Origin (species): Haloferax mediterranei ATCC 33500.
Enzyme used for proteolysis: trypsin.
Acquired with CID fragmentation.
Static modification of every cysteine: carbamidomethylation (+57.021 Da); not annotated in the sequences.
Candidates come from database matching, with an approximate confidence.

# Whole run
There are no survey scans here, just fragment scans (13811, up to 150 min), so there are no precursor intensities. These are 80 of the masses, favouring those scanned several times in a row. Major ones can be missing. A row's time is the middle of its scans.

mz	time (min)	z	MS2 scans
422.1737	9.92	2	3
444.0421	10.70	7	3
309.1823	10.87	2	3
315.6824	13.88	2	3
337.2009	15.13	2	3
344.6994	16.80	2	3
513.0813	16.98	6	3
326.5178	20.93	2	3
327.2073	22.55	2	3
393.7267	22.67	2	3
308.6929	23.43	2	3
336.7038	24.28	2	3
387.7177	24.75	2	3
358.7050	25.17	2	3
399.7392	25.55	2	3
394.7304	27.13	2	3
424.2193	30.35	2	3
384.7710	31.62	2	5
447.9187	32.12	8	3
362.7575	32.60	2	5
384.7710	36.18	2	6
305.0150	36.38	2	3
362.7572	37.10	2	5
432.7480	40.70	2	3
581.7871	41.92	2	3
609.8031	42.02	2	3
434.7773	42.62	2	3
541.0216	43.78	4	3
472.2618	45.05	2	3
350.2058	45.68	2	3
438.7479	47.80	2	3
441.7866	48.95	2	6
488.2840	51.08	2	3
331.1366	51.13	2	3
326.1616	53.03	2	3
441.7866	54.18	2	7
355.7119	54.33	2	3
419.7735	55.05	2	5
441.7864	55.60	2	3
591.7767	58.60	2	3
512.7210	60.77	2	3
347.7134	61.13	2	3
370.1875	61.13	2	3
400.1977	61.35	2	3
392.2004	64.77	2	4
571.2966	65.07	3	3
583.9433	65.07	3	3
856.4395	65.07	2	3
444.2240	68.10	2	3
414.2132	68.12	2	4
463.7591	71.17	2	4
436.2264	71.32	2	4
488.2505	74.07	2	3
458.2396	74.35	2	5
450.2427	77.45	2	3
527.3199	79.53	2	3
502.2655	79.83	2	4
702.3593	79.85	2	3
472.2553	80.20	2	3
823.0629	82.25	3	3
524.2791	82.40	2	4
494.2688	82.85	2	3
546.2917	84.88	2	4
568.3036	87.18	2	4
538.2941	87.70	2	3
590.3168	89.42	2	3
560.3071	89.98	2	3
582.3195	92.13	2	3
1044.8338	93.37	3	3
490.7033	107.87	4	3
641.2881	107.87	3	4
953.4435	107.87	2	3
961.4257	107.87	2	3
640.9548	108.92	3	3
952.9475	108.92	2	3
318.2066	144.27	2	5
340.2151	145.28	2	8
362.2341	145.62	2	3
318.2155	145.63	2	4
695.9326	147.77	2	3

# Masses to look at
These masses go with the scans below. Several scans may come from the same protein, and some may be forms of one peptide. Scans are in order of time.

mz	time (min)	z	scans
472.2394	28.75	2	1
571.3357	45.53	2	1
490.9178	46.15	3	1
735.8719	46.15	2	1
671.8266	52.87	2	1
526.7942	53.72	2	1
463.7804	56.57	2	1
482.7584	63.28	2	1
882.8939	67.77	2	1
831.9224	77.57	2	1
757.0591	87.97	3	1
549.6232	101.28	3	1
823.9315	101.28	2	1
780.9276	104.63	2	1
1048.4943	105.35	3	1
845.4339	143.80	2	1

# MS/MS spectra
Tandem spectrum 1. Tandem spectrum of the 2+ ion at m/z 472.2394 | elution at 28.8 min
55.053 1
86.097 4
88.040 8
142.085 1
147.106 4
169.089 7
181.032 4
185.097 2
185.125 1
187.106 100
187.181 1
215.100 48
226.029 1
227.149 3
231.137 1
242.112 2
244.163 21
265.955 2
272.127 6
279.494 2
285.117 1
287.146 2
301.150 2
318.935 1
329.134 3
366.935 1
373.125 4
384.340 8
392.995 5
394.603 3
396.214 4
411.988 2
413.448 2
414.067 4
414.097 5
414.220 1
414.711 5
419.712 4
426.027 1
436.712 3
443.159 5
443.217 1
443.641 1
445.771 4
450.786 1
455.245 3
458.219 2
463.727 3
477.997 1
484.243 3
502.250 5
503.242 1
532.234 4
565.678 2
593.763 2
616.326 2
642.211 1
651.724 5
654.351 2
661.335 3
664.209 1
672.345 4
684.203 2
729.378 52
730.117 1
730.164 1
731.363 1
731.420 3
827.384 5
Suggested sequence: DVGGLEEPK, probable
Source protein: AAA family ATPase (aaa, I3R764)
Fragment matches: imm(L/I) at 86.097 | a1 at 88.040 | a2 at 187.106 | b2 at 215.100 | y2 at 244.163 | b3 at 272.127 | precursor-NH3(2+) at 463.727 | y4-H2O at 484.243 | y4 at 502.250 | y6-H2O at 654.351 | y6 at 672.345 | y7 at 729.378

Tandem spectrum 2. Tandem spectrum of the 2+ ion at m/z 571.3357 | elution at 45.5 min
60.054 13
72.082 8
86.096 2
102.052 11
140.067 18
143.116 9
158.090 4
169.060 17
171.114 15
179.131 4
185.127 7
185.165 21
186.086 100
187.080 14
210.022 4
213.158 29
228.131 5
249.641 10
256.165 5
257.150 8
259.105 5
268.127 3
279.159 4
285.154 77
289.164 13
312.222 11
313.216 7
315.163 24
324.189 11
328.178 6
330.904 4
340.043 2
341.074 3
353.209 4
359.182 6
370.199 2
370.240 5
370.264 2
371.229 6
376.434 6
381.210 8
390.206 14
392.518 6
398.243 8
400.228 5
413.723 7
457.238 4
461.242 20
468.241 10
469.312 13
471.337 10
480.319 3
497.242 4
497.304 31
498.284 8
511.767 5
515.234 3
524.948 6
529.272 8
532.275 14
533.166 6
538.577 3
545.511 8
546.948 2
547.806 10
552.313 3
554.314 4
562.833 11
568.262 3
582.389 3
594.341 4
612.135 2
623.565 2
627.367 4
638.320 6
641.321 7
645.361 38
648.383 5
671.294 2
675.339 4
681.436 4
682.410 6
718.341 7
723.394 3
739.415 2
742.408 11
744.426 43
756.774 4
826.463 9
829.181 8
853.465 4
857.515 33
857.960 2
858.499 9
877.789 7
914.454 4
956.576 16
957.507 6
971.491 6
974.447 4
Suggested sequence: GQVIVIAATNR, secure
Source protein: AAA family ATPase (aaa, I3R764)
Fragment matches: imm(V) at 72.082 | imm(L/I) at 86.096 | a2 at 158.090 | b2-NH3 at 169.060 | internal IA at 185.127 | internal VI-CO at 185.165 | b2 at 186.086 | internal VI at 213.158 | internal QV at 228.131 | internal IAA at 256.165 | b3-NH3 at 268.127 | b3 at 285.154 | y2 at 289.164 | a4 at 370.240 | b4-NH3 at 381.210 | y3 at 390.206 | b4 at 398.243 | y4 at 461.242 | a5 at 469.312 | b5 at 497.304 | y5 at 532.275 | precursor-NH3(2+) at 562.833 | y6 at 645.361 | b7 at 681.436 | y7 at 744.426 | y8 at 857.515 | y9 at 956.576

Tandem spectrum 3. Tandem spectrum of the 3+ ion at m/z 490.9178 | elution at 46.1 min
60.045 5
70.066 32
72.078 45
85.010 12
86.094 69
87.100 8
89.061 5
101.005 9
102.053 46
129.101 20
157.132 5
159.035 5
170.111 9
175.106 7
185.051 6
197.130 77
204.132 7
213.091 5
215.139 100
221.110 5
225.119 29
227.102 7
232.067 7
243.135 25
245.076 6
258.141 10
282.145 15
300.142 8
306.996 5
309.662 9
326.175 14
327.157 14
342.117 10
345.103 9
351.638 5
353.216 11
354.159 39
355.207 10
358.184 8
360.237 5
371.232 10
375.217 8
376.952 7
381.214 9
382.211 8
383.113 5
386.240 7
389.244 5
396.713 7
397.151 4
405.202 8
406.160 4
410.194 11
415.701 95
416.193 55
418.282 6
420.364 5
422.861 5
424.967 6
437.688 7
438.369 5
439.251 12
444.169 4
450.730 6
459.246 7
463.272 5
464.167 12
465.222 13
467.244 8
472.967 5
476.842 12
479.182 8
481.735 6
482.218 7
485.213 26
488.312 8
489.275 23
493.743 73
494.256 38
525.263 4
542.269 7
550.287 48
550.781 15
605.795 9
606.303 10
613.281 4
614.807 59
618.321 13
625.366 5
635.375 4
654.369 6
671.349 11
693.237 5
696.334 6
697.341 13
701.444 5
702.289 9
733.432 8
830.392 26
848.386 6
Suggested sequence: EIEIGVPDEEGRK, secure
Source protein: AAA family ATPase (aaa, I3R764)
Fragment matches: imm(P) at 70.066 | imm(L/I) at 86.094 | a1 at 102.053 | y1-H2O at 129.101 | a2 at 215.139 | b2-H2O at 225.119 | b2 at 243.135 | internal DE at 245.076 | y5(2+) at 309.662 | y3 at 360.237 | y7(2+) at 415.701 | b4-H2O at 467.244 | y4 at 489.275 | y9(2+) at 493.743 | y10(2+) at 550.287 | y11(2+) at 614.807 | y5 at 618.321 | y12(2+) at 671.349 | y7 at 830.392

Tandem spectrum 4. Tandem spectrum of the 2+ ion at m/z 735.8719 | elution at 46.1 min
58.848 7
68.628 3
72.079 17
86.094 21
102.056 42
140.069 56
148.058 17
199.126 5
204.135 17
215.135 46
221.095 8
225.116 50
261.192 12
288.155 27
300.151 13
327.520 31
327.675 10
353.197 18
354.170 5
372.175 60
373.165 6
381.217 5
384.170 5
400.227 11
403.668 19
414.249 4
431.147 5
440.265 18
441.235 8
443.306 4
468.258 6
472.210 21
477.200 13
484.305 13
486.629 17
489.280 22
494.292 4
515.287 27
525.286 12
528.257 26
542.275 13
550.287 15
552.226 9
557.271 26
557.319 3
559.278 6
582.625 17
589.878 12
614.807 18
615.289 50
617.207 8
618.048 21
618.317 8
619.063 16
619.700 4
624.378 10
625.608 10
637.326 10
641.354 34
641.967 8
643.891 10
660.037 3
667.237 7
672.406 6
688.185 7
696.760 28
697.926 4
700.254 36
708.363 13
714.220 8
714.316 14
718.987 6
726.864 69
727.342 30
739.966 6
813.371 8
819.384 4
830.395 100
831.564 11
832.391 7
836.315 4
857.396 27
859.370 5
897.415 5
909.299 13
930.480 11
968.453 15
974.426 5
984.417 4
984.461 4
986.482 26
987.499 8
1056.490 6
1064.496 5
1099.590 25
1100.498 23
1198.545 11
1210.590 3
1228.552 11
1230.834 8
Same neutral mass as scan 3, at another charge and at about the same time. Recurring here: scan 3's y4, y5, y7, y10(2+) and y11(2+).
Suggested sequence: EIEIGVPDEEGRK, secure
Source protein: AAA family ATPase (aaa, I3R764)
Fragment matches: imm(V) at 72.079 | imm(L/I) at 86.094 | a1 at 102.056 | a2 at 215.135 | b3 at 372.175 | internal EEGR at 472.210 | y4 at 489.280 | b5 at 542.275 | y10(2+) at 550.287 | y11(2+) at 614.807 | y5 at 618.317 | b6 at 641.354 | precursor-H2O(2+) at 726.864 | y7-NH3 at 813.371 | y7 at 830.395 | y9 at 986.482 | y11-H2O at 1210.590

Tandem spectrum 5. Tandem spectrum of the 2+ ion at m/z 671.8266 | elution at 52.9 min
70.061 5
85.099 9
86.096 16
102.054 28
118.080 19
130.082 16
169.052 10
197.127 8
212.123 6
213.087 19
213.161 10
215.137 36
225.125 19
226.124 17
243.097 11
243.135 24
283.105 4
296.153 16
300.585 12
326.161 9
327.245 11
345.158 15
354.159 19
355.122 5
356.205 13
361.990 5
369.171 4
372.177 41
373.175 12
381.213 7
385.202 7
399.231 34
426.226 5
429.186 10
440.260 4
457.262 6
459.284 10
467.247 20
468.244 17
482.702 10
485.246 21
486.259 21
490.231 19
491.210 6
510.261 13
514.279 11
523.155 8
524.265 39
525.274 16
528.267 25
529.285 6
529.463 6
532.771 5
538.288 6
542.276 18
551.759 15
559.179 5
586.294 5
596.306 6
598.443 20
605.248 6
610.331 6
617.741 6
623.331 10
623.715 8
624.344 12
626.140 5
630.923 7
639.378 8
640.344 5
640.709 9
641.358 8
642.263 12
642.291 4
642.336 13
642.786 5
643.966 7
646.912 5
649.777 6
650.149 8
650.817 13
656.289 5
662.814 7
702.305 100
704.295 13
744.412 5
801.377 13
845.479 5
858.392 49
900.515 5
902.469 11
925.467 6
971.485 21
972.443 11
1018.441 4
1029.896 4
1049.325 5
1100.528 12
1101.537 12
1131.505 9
Against scan 4, this peptide measures about 128.09 Da lighter. Recurring here: scan 4's b3, b5 and b6. Shifted by that mass: that scan's y5 to 490.231 (y4 here), y7 to 702.305 (y6 here), y9 to 858.392 (y8 here).
Suggested sequence: EIEIGVPDEEGR, secure
Source protein: AAA family ATPase (aaa, I3R764)
Fragment matches: imm(L/I) at 86.096 | a1 at 102.054 | a2 at 215.137 | b2-H2O at 225.125 | b2 at 243.135 | b3-H2O at 354.159 | b3 at 372.177 | b4-H2O at 467.247 | y4 at 490.231 | b5-H2O at 524.265 | b5 at 542.276 | y5 at 605.248 | b6-H2O at 623.331 | b6 at 641.358 | precursor-H2O(2+) at 662.814 | y6 at 702.305 | y7 at 801.377 | y8 at 858.392 | y9 at 971.485 | y10 at 1100.528 | y10 13C at 1101.537

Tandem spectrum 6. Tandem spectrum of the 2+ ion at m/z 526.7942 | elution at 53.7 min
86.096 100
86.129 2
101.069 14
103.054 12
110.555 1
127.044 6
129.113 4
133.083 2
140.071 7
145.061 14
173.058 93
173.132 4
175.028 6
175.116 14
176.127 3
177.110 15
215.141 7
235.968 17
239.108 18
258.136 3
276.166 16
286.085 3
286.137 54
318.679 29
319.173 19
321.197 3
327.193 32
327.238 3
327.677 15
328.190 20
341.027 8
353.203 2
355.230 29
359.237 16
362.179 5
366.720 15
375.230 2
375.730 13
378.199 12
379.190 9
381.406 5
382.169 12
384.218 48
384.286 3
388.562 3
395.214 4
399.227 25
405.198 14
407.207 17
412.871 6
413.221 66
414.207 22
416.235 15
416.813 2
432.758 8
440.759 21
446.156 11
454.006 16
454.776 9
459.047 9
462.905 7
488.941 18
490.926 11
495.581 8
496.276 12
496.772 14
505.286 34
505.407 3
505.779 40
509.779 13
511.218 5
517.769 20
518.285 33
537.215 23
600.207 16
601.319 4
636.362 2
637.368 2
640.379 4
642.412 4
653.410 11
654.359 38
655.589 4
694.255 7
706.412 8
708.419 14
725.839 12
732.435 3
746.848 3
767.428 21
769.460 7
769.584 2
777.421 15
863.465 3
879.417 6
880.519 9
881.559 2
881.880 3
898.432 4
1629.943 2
Suggested sequence: [Carbamyl]-EILQIHTR, probable
Source protein: AAA family ATPase (aaa, I3R764)
Fragment matches: imm(L/I) at 86.096 | imm(Q) at 101.069 | imm(R) at 129.113 | a1 at 145.061 | b1 at 173.058 | y1 at 175.116 | y2 at 276.166 | b2 at 286.137 | y5-H2O(2+) at 318.679 | y5-NH3(2+) at 319.173 | internal ILQ at 355.230 | y6-H2O(2+) at 375.230 | y3-H2O at 395.214 | b3 at 399.227 | y3 at 413.221 | precursor-NH3(2+) at 518.285 | y5-H2O at 636.362 | b5 at 640.379 | y5 at 654.359 | b6 at 777.421 | y7 at 880.519

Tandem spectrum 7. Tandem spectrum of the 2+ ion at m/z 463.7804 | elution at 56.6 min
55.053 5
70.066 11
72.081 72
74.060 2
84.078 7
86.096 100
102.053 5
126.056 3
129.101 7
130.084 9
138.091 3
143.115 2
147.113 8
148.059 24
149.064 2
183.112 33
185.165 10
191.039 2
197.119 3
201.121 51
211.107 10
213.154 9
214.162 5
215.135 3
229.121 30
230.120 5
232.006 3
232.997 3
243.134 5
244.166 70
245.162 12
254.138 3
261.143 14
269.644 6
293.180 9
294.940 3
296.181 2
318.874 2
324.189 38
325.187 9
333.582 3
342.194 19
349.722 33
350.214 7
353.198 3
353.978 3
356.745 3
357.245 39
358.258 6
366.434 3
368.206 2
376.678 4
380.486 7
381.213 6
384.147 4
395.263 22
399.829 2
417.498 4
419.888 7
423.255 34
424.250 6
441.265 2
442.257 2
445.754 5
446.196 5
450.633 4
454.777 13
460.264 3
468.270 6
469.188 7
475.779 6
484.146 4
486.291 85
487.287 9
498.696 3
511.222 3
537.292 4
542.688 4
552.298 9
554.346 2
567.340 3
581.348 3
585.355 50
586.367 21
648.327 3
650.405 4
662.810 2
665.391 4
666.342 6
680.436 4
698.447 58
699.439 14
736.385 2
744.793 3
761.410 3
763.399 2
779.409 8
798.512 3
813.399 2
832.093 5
Suggested sequence: EVLVEIPK, secure
Source protein: AAA family ATPase (aaa, I3R764)
Fragment matches: imm(P) at 70.066 | imm(V) at 72.081 | imm(L/I) at 86.096 | a1 at 102.053 | y1-H2O at 129.101 | y1-NH3 at 130.084 | y1 at 147.113 | a2 at 201.121 | b2-H2O at 211.107 | b2 at 229.121 | internal EI at 243.134 | y2 at 244.166 | y5(2+) at 293.180 | b3-H2O at 324.189 | b3 at 342.194 | y6(2+) at 349.722 | y3 at 357.245 | b4-H2O at 423.255 | b4 at 441.265 | precursor-H2O(2+) at 454.777 | y4-H2O at 468.270 | y4 at 486.291 | b5-H2O at 552.298 | y5-H2O at 567.340 | y5 at 585.355 | b6-H2O at 665.391 | y6-H2O at 680.436 | y6 at 698.447

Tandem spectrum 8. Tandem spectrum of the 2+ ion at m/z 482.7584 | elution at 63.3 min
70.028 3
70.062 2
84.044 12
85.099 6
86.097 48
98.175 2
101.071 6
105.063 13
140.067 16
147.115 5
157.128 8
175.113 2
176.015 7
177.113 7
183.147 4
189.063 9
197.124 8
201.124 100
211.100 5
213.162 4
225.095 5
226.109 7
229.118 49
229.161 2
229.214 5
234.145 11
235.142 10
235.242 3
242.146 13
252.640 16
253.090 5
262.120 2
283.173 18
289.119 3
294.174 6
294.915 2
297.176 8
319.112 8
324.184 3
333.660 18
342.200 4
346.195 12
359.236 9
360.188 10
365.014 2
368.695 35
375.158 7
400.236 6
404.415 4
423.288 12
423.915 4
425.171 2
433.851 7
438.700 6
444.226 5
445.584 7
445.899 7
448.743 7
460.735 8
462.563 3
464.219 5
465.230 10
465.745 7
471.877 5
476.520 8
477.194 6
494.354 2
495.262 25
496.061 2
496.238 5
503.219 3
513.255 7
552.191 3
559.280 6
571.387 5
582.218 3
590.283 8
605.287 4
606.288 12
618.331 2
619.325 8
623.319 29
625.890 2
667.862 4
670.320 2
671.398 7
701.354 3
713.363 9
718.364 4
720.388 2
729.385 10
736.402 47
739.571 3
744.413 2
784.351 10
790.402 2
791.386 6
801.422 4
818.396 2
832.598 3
Suggested sequence: no peptide assigned

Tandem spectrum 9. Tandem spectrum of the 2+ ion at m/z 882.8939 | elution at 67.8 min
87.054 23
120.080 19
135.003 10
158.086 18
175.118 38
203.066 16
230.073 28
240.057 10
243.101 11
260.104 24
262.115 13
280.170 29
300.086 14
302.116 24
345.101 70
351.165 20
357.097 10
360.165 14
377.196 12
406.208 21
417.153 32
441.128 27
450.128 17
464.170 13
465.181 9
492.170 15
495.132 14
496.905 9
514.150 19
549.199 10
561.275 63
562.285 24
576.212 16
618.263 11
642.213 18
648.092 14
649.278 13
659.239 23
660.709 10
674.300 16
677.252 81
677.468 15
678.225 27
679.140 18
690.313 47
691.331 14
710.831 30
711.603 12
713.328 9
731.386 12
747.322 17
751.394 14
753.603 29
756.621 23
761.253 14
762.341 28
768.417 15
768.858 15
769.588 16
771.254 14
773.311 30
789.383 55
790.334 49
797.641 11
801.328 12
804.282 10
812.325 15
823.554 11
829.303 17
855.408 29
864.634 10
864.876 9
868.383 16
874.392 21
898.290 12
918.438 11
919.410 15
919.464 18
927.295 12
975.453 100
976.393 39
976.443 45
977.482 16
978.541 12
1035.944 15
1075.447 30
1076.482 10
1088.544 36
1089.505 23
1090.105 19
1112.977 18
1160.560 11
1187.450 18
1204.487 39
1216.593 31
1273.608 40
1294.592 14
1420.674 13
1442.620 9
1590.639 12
Suggested sequence: NDDFGGALGEVEPSAMR, secure
Source protein: AAA family ATPase (aaa, I3R764)
Fragment matches: a1 at 87.054 | imm(F) at 120.080 | y1 at 175.118 | b2 at 230.073 | internal FGG at 262.115 | b3 at 345.101 | y3-NH3 at 360.165 | y3 at 377.196 | b4 at 492.170 | b5 at 549.199 | y5 at 561.275 | b7-H2O at 659.239 | b7 at 677.252 | y6 at 690.313 | y14(2+) at 710.831 | a8 at 762.341 | b8-NH3 at 773.311 | y7 at 789.383 | b8 at 790.334 | precursor-NH3(2+) at 874.392 | y8 at 918.438 | y9 at 975.453 | b10 at 976.393 | b11 at 1075.447 | y10 at 1088.544 | b12 at 1204.487 | y12 at 1216.593 | y13 at 1273.608 | y14 at 1420.674 | b15-NH3 at 1442.620 | b16 at 1590.639

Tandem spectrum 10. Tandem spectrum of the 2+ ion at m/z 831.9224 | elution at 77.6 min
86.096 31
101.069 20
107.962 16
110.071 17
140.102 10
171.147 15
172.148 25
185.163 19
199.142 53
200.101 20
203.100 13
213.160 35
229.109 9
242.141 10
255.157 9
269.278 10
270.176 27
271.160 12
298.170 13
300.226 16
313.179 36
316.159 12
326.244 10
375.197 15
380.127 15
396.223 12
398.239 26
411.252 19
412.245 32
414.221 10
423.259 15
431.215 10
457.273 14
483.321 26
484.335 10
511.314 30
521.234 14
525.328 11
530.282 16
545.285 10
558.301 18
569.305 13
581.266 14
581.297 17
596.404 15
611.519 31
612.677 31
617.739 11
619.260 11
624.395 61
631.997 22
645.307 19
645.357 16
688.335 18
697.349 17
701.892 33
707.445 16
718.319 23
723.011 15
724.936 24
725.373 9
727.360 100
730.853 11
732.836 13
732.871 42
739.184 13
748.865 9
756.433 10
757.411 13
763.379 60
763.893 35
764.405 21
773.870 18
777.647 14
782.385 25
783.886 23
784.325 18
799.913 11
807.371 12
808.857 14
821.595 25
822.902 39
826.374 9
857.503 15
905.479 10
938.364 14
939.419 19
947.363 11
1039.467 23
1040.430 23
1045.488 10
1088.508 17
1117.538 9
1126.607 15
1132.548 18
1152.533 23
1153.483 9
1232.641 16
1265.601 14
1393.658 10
Suggested sequence: VVAQLLTMM[Oxidation]DGLEAR, probable; VVAQLLTM[Oxidation]MDGLEAR, outside chance
The peaks do not settle the modification site.
Source protein: AAA family ATPase (aaa, I3R764)
Fragment matches (top candidate): imm(L/I) at 86.096 | imm(Q) at 101.069 | a2 at 171.147 | b2 at 199.142 | b3 at 270.176 | y3 at 375.197 | internal TMM[Oxidation] at 380.127 | b4 at 398.239 | b5 at 511.314 | b6 at 624.395 | y12-H2O(2+) at 688.335 | y12(2+) at 697.349 | b7-H2O at 707.445 | y13(2+) at 732.871 | y14-NH3(2+) at 773.870 | y14(2+) at 782.385 | y7 at 807.371 | y9 at 1039.467 | y10 at 1152.533 | y11 at 1265.601 | y12 at 1393.658

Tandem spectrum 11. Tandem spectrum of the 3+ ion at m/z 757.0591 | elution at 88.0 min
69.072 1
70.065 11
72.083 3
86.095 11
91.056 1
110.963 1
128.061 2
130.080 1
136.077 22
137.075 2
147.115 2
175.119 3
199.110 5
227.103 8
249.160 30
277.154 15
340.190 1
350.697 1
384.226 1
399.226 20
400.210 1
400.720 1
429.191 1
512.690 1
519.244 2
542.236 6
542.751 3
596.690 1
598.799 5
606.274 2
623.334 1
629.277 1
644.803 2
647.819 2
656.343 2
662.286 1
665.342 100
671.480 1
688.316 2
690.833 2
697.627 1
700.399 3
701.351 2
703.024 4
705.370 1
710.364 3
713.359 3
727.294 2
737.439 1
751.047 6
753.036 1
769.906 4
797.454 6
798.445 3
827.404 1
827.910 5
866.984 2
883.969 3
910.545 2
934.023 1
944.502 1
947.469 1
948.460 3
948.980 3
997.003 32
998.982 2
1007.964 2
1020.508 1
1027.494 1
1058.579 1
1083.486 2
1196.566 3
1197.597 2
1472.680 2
Suggested sequence: YLPEIDLDREDIPPSLIDR, probable
Source protein: AAA family ATPase (aaa, I3R764)
Fragment matches: imm(P) at 70.065 | imm(L/I) at 86.095 | imm(Y) at 136.077 | y1 at 175.119 | internal PE at 227.103 | a2 at 249.160 | b2 at 277.154 | y6(2+) at 350.697 | y7(2+) at 399.226 | y6 at 700.399 | y12(2+) at 713.359 | precursor-H2O(3+) at 751.047 | y13(2+) at 769.906 | y7 at 797.454 | y15(2+) at 883.969 | y8 at 910.545 | y17(2+) at 997.003

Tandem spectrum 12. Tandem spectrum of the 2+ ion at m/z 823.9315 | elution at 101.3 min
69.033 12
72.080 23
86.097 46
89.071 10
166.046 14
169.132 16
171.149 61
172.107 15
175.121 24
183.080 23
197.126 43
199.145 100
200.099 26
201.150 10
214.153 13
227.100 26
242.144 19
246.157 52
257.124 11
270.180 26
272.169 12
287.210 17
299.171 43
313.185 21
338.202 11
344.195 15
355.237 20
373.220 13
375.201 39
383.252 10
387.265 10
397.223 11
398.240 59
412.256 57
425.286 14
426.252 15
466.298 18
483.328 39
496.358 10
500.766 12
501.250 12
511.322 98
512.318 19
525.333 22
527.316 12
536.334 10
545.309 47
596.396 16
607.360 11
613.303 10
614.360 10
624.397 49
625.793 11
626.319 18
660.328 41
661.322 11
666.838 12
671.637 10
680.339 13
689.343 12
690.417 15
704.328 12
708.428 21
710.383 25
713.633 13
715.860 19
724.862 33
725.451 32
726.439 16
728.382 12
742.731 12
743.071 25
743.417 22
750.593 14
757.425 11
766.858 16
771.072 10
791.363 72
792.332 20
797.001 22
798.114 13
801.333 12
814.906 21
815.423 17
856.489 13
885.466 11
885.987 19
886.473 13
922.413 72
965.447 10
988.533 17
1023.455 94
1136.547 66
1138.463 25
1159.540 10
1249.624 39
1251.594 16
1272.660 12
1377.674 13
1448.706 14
Relative to scan 10, the neutral mass is about 15.98 Da lighter. Recurring here: scan 10's b2, b3, b4, b5, b6 and y3. Moved by the same mass, divided by the ion's charge: that scan's y10 to 1136.547, y11 to 1249.624, y12 to 1377.674, y12(2+) to 689.343.
Suggested sequence: VVAQLLTMMDGLEAR, secure
Source protein: AAA family ATPase (aaa, I3R764)
Fragment matches: imm(V) at 72.080 | imm(L/I) at 86.097 | a2 at 171.149 | y1 at 175.121 | b2 at 199.145 | y2 at 246.157 | b3 at 270.180 | internal VAQ at 299.171 | internal AQL at 313.185 | y3 at 375.201 | b4 at 398.240 | internal VAQL at 412.256 | a5 at 483.328 | b5 at 511.322 | y5 at 545.309 | b6 at 624.397 | y6 at 660.328 | y12-H2O(2+) at 680.339 | y12(2+) at 689.343 | b7-NH3 at 708.428 | y13-H2O(2+) at 715.860 | y13(2+) at 724.862 | b7 at 725.451 | y7 at 791.363 | precursor-NH3(2+) at 815.423 | b8 at 856.489 | y8 at 922.413 | y9 at 1023.455 | y10 at 1136.547 | y11 at 1249.624 | b12 at 1272.660 | y12 at 1377.674 | y13 at 1448.706

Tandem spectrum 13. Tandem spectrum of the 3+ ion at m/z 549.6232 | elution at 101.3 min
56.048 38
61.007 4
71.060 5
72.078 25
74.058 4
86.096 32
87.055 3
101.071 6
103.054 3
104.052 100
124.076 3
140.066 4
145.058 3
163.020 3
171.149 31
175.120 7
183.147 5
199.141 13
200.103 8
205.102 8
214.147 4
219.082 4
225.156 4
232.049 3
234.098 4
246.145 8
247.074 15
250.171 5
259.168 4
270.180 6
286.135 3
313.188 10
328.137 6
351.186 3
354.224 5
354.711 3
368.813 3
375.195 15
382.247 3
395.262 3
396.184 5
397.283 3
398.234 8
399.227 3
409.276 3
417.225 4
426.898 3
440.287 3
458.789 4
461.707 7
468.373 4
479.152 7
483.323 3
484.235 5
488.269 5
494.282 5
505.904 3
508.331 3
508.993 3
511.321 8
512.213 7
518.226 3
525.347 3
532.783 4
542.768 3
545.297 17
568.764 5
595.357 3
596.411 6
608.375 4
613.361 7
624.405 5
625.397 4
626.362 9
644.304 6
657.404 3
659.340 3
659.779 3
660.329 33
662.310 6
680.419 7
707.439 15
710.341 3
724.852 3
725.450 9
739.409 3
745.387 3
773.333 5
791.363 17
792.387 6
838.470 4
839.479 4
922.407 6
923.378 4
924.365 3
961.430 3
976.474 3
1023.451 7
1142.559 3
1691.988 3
Same neutral mass as scan 12, in a different charge state and at about the same time. Recurring here: that scan's y1, y3, y5, y6, y7, y8, y9 and y13(2+).
Suggested sequence: VVAQLLTMMDGLEAR, secure
Source protein: AAA family ATPase (aaa, I3R764)
Fragment matches: imm(V) at 72.078 | imm(T) at 74.058 | imm(L/I) at 86.096 | imm(Q) at 101.071 | imm(M) at 104.052 | a2 at 171.149 | y1 at 175.120 | b2 at 199.141 | internal AQ at 200.103 | internal MD at 247.074 | b3 at 270.180 | internal DGL at 286.135 | y3 at 375.195 | y7(2+) at 396.184 | b4 at 398.234 | y8(2+) at 461.707 | a5 at 483.323 | y4 at 488.269 | b5 at 511.321 | y5 at 545.297 | y10(2+) at 568.764 | a6 at 596.411 | b6 at 624.405 | y6 at 660.329 | b7-H2O at 707.439 | y13(2+) at 724.852 | b7 at 725.450 | y7 at 791.363 | b8-H2O at 838.470 | b8-NH3 at 839.479 | y8 at 922.407 | y9 at 1023.451 | b11-NH3 at 1142.559

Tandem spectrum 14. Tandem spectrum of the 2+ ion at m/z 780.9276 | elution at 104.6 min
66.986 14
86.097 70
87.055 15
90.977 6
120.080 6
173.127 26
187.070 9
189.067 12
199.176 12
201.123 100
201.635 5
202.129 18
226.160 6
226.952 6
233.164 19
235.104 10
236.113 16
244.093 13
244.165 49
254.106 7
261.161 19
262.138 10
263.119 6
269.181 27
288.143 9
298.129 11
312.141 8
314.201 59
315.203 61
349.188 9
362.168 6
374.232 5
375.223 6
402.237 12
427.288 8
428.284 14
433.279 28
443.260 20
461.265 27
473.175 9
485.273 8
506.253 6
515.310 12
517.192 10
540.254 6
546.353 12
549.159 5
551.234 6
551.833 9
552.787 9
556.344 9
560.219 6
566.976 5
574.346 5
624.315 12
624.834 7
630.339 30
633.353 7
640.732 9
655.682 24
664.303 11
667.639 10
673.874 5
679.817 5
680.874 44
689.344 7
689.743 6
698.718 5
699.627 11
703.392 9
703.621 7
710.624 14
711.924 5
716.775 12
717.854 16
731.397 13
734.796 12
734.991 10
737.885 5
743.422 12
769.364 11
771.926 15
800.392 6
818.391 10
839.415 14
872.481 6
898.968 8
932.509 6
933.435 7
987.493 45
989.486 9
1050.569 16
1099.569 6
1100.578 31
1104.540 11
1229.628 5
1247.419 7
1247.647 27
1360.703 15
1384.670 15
Suggested sequence: SIIFIDELDSIAPK, secure
Source protein: AAA family ATPase (aaa, I3R764)
Fragment matches: imm(L/I) at 86.097 | imm(F) at 120.080 | a2 at 173.127 | b2 at 201.123 | b2 13C at 202.129 | y2 at 244.165 | y3 at 315.203 | y4 at 428.284 | b4-H2O at 443.260 | y5 at 515.310 | b5-H2O at 556.344 | y6 at 630.339 | y12(2+) at 680.874 | y7 at 743.422 | precursor-H2O(2+) at 771.926 | y8 at 872.481 | y9 at 987.493 | y10 at 1100.578 | y11-H2O at 1229.628 | y11 at 1247.647

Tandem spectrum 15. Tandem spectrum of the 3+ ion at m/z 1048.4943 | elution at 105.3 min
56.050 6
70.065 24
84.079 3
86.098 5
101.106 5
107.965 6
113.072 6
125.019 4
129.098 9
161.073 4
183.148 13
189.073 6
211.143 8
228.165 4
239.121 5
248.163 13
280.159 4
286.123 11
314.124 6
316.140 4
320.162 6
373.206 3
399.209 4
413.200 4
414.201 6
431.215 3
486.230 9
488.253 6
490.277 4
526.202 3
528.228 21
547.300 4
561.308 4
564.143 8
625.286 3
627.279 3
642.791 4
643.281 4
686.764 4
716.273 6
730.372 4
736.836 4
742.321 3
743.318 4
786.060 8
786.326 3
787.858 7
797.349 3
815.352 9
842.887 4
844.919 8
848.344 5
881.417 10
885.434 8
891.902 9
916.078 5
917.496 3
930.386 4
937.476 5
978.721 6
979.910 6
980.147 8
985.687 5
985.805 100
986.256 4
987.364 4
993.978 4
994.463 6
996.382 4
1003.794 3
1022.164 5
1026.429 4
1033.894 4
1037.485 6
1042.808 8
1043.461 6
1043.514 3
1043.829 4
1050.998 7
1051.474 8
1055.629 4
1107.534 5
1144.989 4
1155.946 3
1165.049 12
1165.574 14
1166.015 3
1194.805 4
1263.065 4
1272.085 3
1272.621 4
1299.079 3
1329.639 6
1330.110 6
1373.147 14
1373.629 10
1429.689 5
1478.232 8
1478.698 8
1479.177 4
Suggested sequence: GMPLSDDVDLNNLADDTHGFVGADIEALTK, probable
Source protein: AAA family ATPase (aaa, I3R764)
Fragment matches: imm(P) at 70.065 | imm(L/I) at 86.098 | a2 at 161.073 | y2 at 248.163 | b3 at 286.123 | b4 at 399.209 | internal NLAD at 414.201 | b5 at 486.230 | internal PLSDD at 528.228 | b8-H2O at 797.349 | b8 at 815.352 | y16(2+) at 844.919 | y9 at 917.496 | b9 at 930.386 | y19(2+) at 993.978 | precursor-NH3(3+) at 1042.808 | b10 at 1043.461 | y20(2+) at 1050.998 | y21(2+) at 1107.534 | y22(2+) at 1165.049 | y25(2+) at 1329.639 | y26(2+) at 1373.147 | y27(2+) at 1429.689 | y28(2+) at 1478.232

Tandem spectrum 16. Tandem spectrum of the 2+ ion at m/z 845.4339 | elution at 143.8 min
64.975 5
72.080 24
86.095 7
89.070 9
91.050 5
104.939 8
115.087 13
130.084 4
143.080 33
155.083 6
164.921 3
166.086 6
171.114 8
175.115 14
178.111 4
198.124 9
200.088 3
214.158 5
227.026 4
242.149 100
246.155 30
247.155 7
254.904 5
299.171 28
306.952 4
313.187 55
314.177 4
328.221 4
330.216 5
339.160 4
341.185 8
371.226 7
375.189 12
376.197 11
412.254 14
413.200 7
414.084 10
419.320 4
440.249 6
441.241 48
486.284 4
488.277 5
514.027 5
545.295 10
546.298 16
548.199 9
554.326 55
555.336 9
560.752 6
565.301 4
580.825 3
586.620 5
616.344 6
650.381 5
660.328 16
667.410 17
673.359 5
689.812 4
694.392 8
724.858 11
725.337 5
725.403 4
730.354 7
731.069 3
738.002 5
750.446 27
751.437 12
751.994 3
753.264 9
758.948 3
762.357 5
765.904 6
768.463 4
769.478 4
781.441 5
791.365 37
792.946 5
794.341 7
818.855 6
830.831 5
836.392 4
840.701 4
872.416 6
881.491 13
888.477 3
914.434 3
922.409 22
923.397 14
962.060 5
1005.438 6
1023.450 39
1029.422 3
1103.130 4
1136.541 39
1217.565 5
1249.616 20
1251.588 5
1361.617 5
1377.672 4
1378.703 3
Relative to scan 12, the neutral mass is about 43.00 Da heavier. Shared peaks include scan 12's y6, y7, y8, y9, y10, y11, y12 and y13(2+). Shifted by that mass: scan 12's b2 to 242.149, b3 to 313.187, b4 to 441.241, b5 to 554.326, b6 to 667.410.
Suggested sequence: [Carbamyl]-VVAQLLTMMDGLEAR, probable
Source protein: AAA family ATPase (aaa, I3R764)
Fragment matches: imm(V) at 72.080 | imm(L/I) at 86.095 | a1 at 115.087 | b1 at 143.080 | y1 at 175.115 | a2 at 214.158 | b2 at 242.149 | y2 at 246.155 | internal VAQ at 299.171 | b3 at 313.187 | internal LLT at 328.221 | y3 at 375.189 | internal VAQL at 412.254 | b4 at 441.241 | y4 at 488.277 | y5 at 545.295 | b5 at 554.326 | b6-NH3 at 650.381 | y6 at 660.328 | b6 at 667.410 | y13(2+) at 724.858 | b7-H2O at 750.446 | b7-NH3 at 751.437 | b7 at 768.463 | y7 at 791.365 | b8-H2O at 881.491 | y8 at 922.409 | y9-H2O at 1005.438 | y9 at 1023.450 | y10 at 1136.541 | y11 at 1249.616 | y12 at 1377.672

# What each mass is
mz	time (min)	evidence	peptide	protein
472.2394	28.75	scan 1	DVGGLEEPK	aaa
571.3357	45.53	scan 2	GQVIVIAATNR	aaa
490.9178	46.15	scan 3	EIEIGVPDEEGRK	aaa
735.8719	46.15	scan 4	EIEIGVPDEEGRK	aaa
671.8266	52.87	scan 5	EIEIGVPDEEGR	aaa
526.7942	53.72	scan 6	[Carbamyl]-EILQIHTR	aaa
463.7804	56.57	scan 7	EVLVEIPK	aaa
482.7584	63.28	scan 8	unlabelled	-
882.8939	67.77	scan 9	NDDFGGALGEVEPSAMR	aaa
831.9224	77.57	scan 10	VVAQLLTMM[Oxidation]DGLEAR (site uncertain)	aaa
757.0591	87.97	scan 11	YLPEIDLDREDIPPSLIDR	aaa
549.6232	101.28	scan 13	VVAQLLTMMDGLEAR	aaa
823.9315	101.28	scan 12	VVAQLLTMMDGLEAR	aaa
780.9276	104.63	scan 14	SIIFIDELDSIAPK	aaa
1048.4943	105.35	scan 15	GMPLSDDVDLNNLADDTHGFVGADIEALTK	aaa
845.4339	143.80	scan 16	[Carbamyl]-VVAQLLTMMDGLEAR	aaa

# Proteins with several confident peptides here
- Scans 1, 2, 3, 4, 5, 6, 7, 9, 10, 11, 12, 13, 14, 15 and 16: 11 peptides of AAA family ATPase (aaa, I3R764). These scans cover residues 284-297, 309-334, 351-401, 411-429, 434-458 and 463-471 of its 742 residues.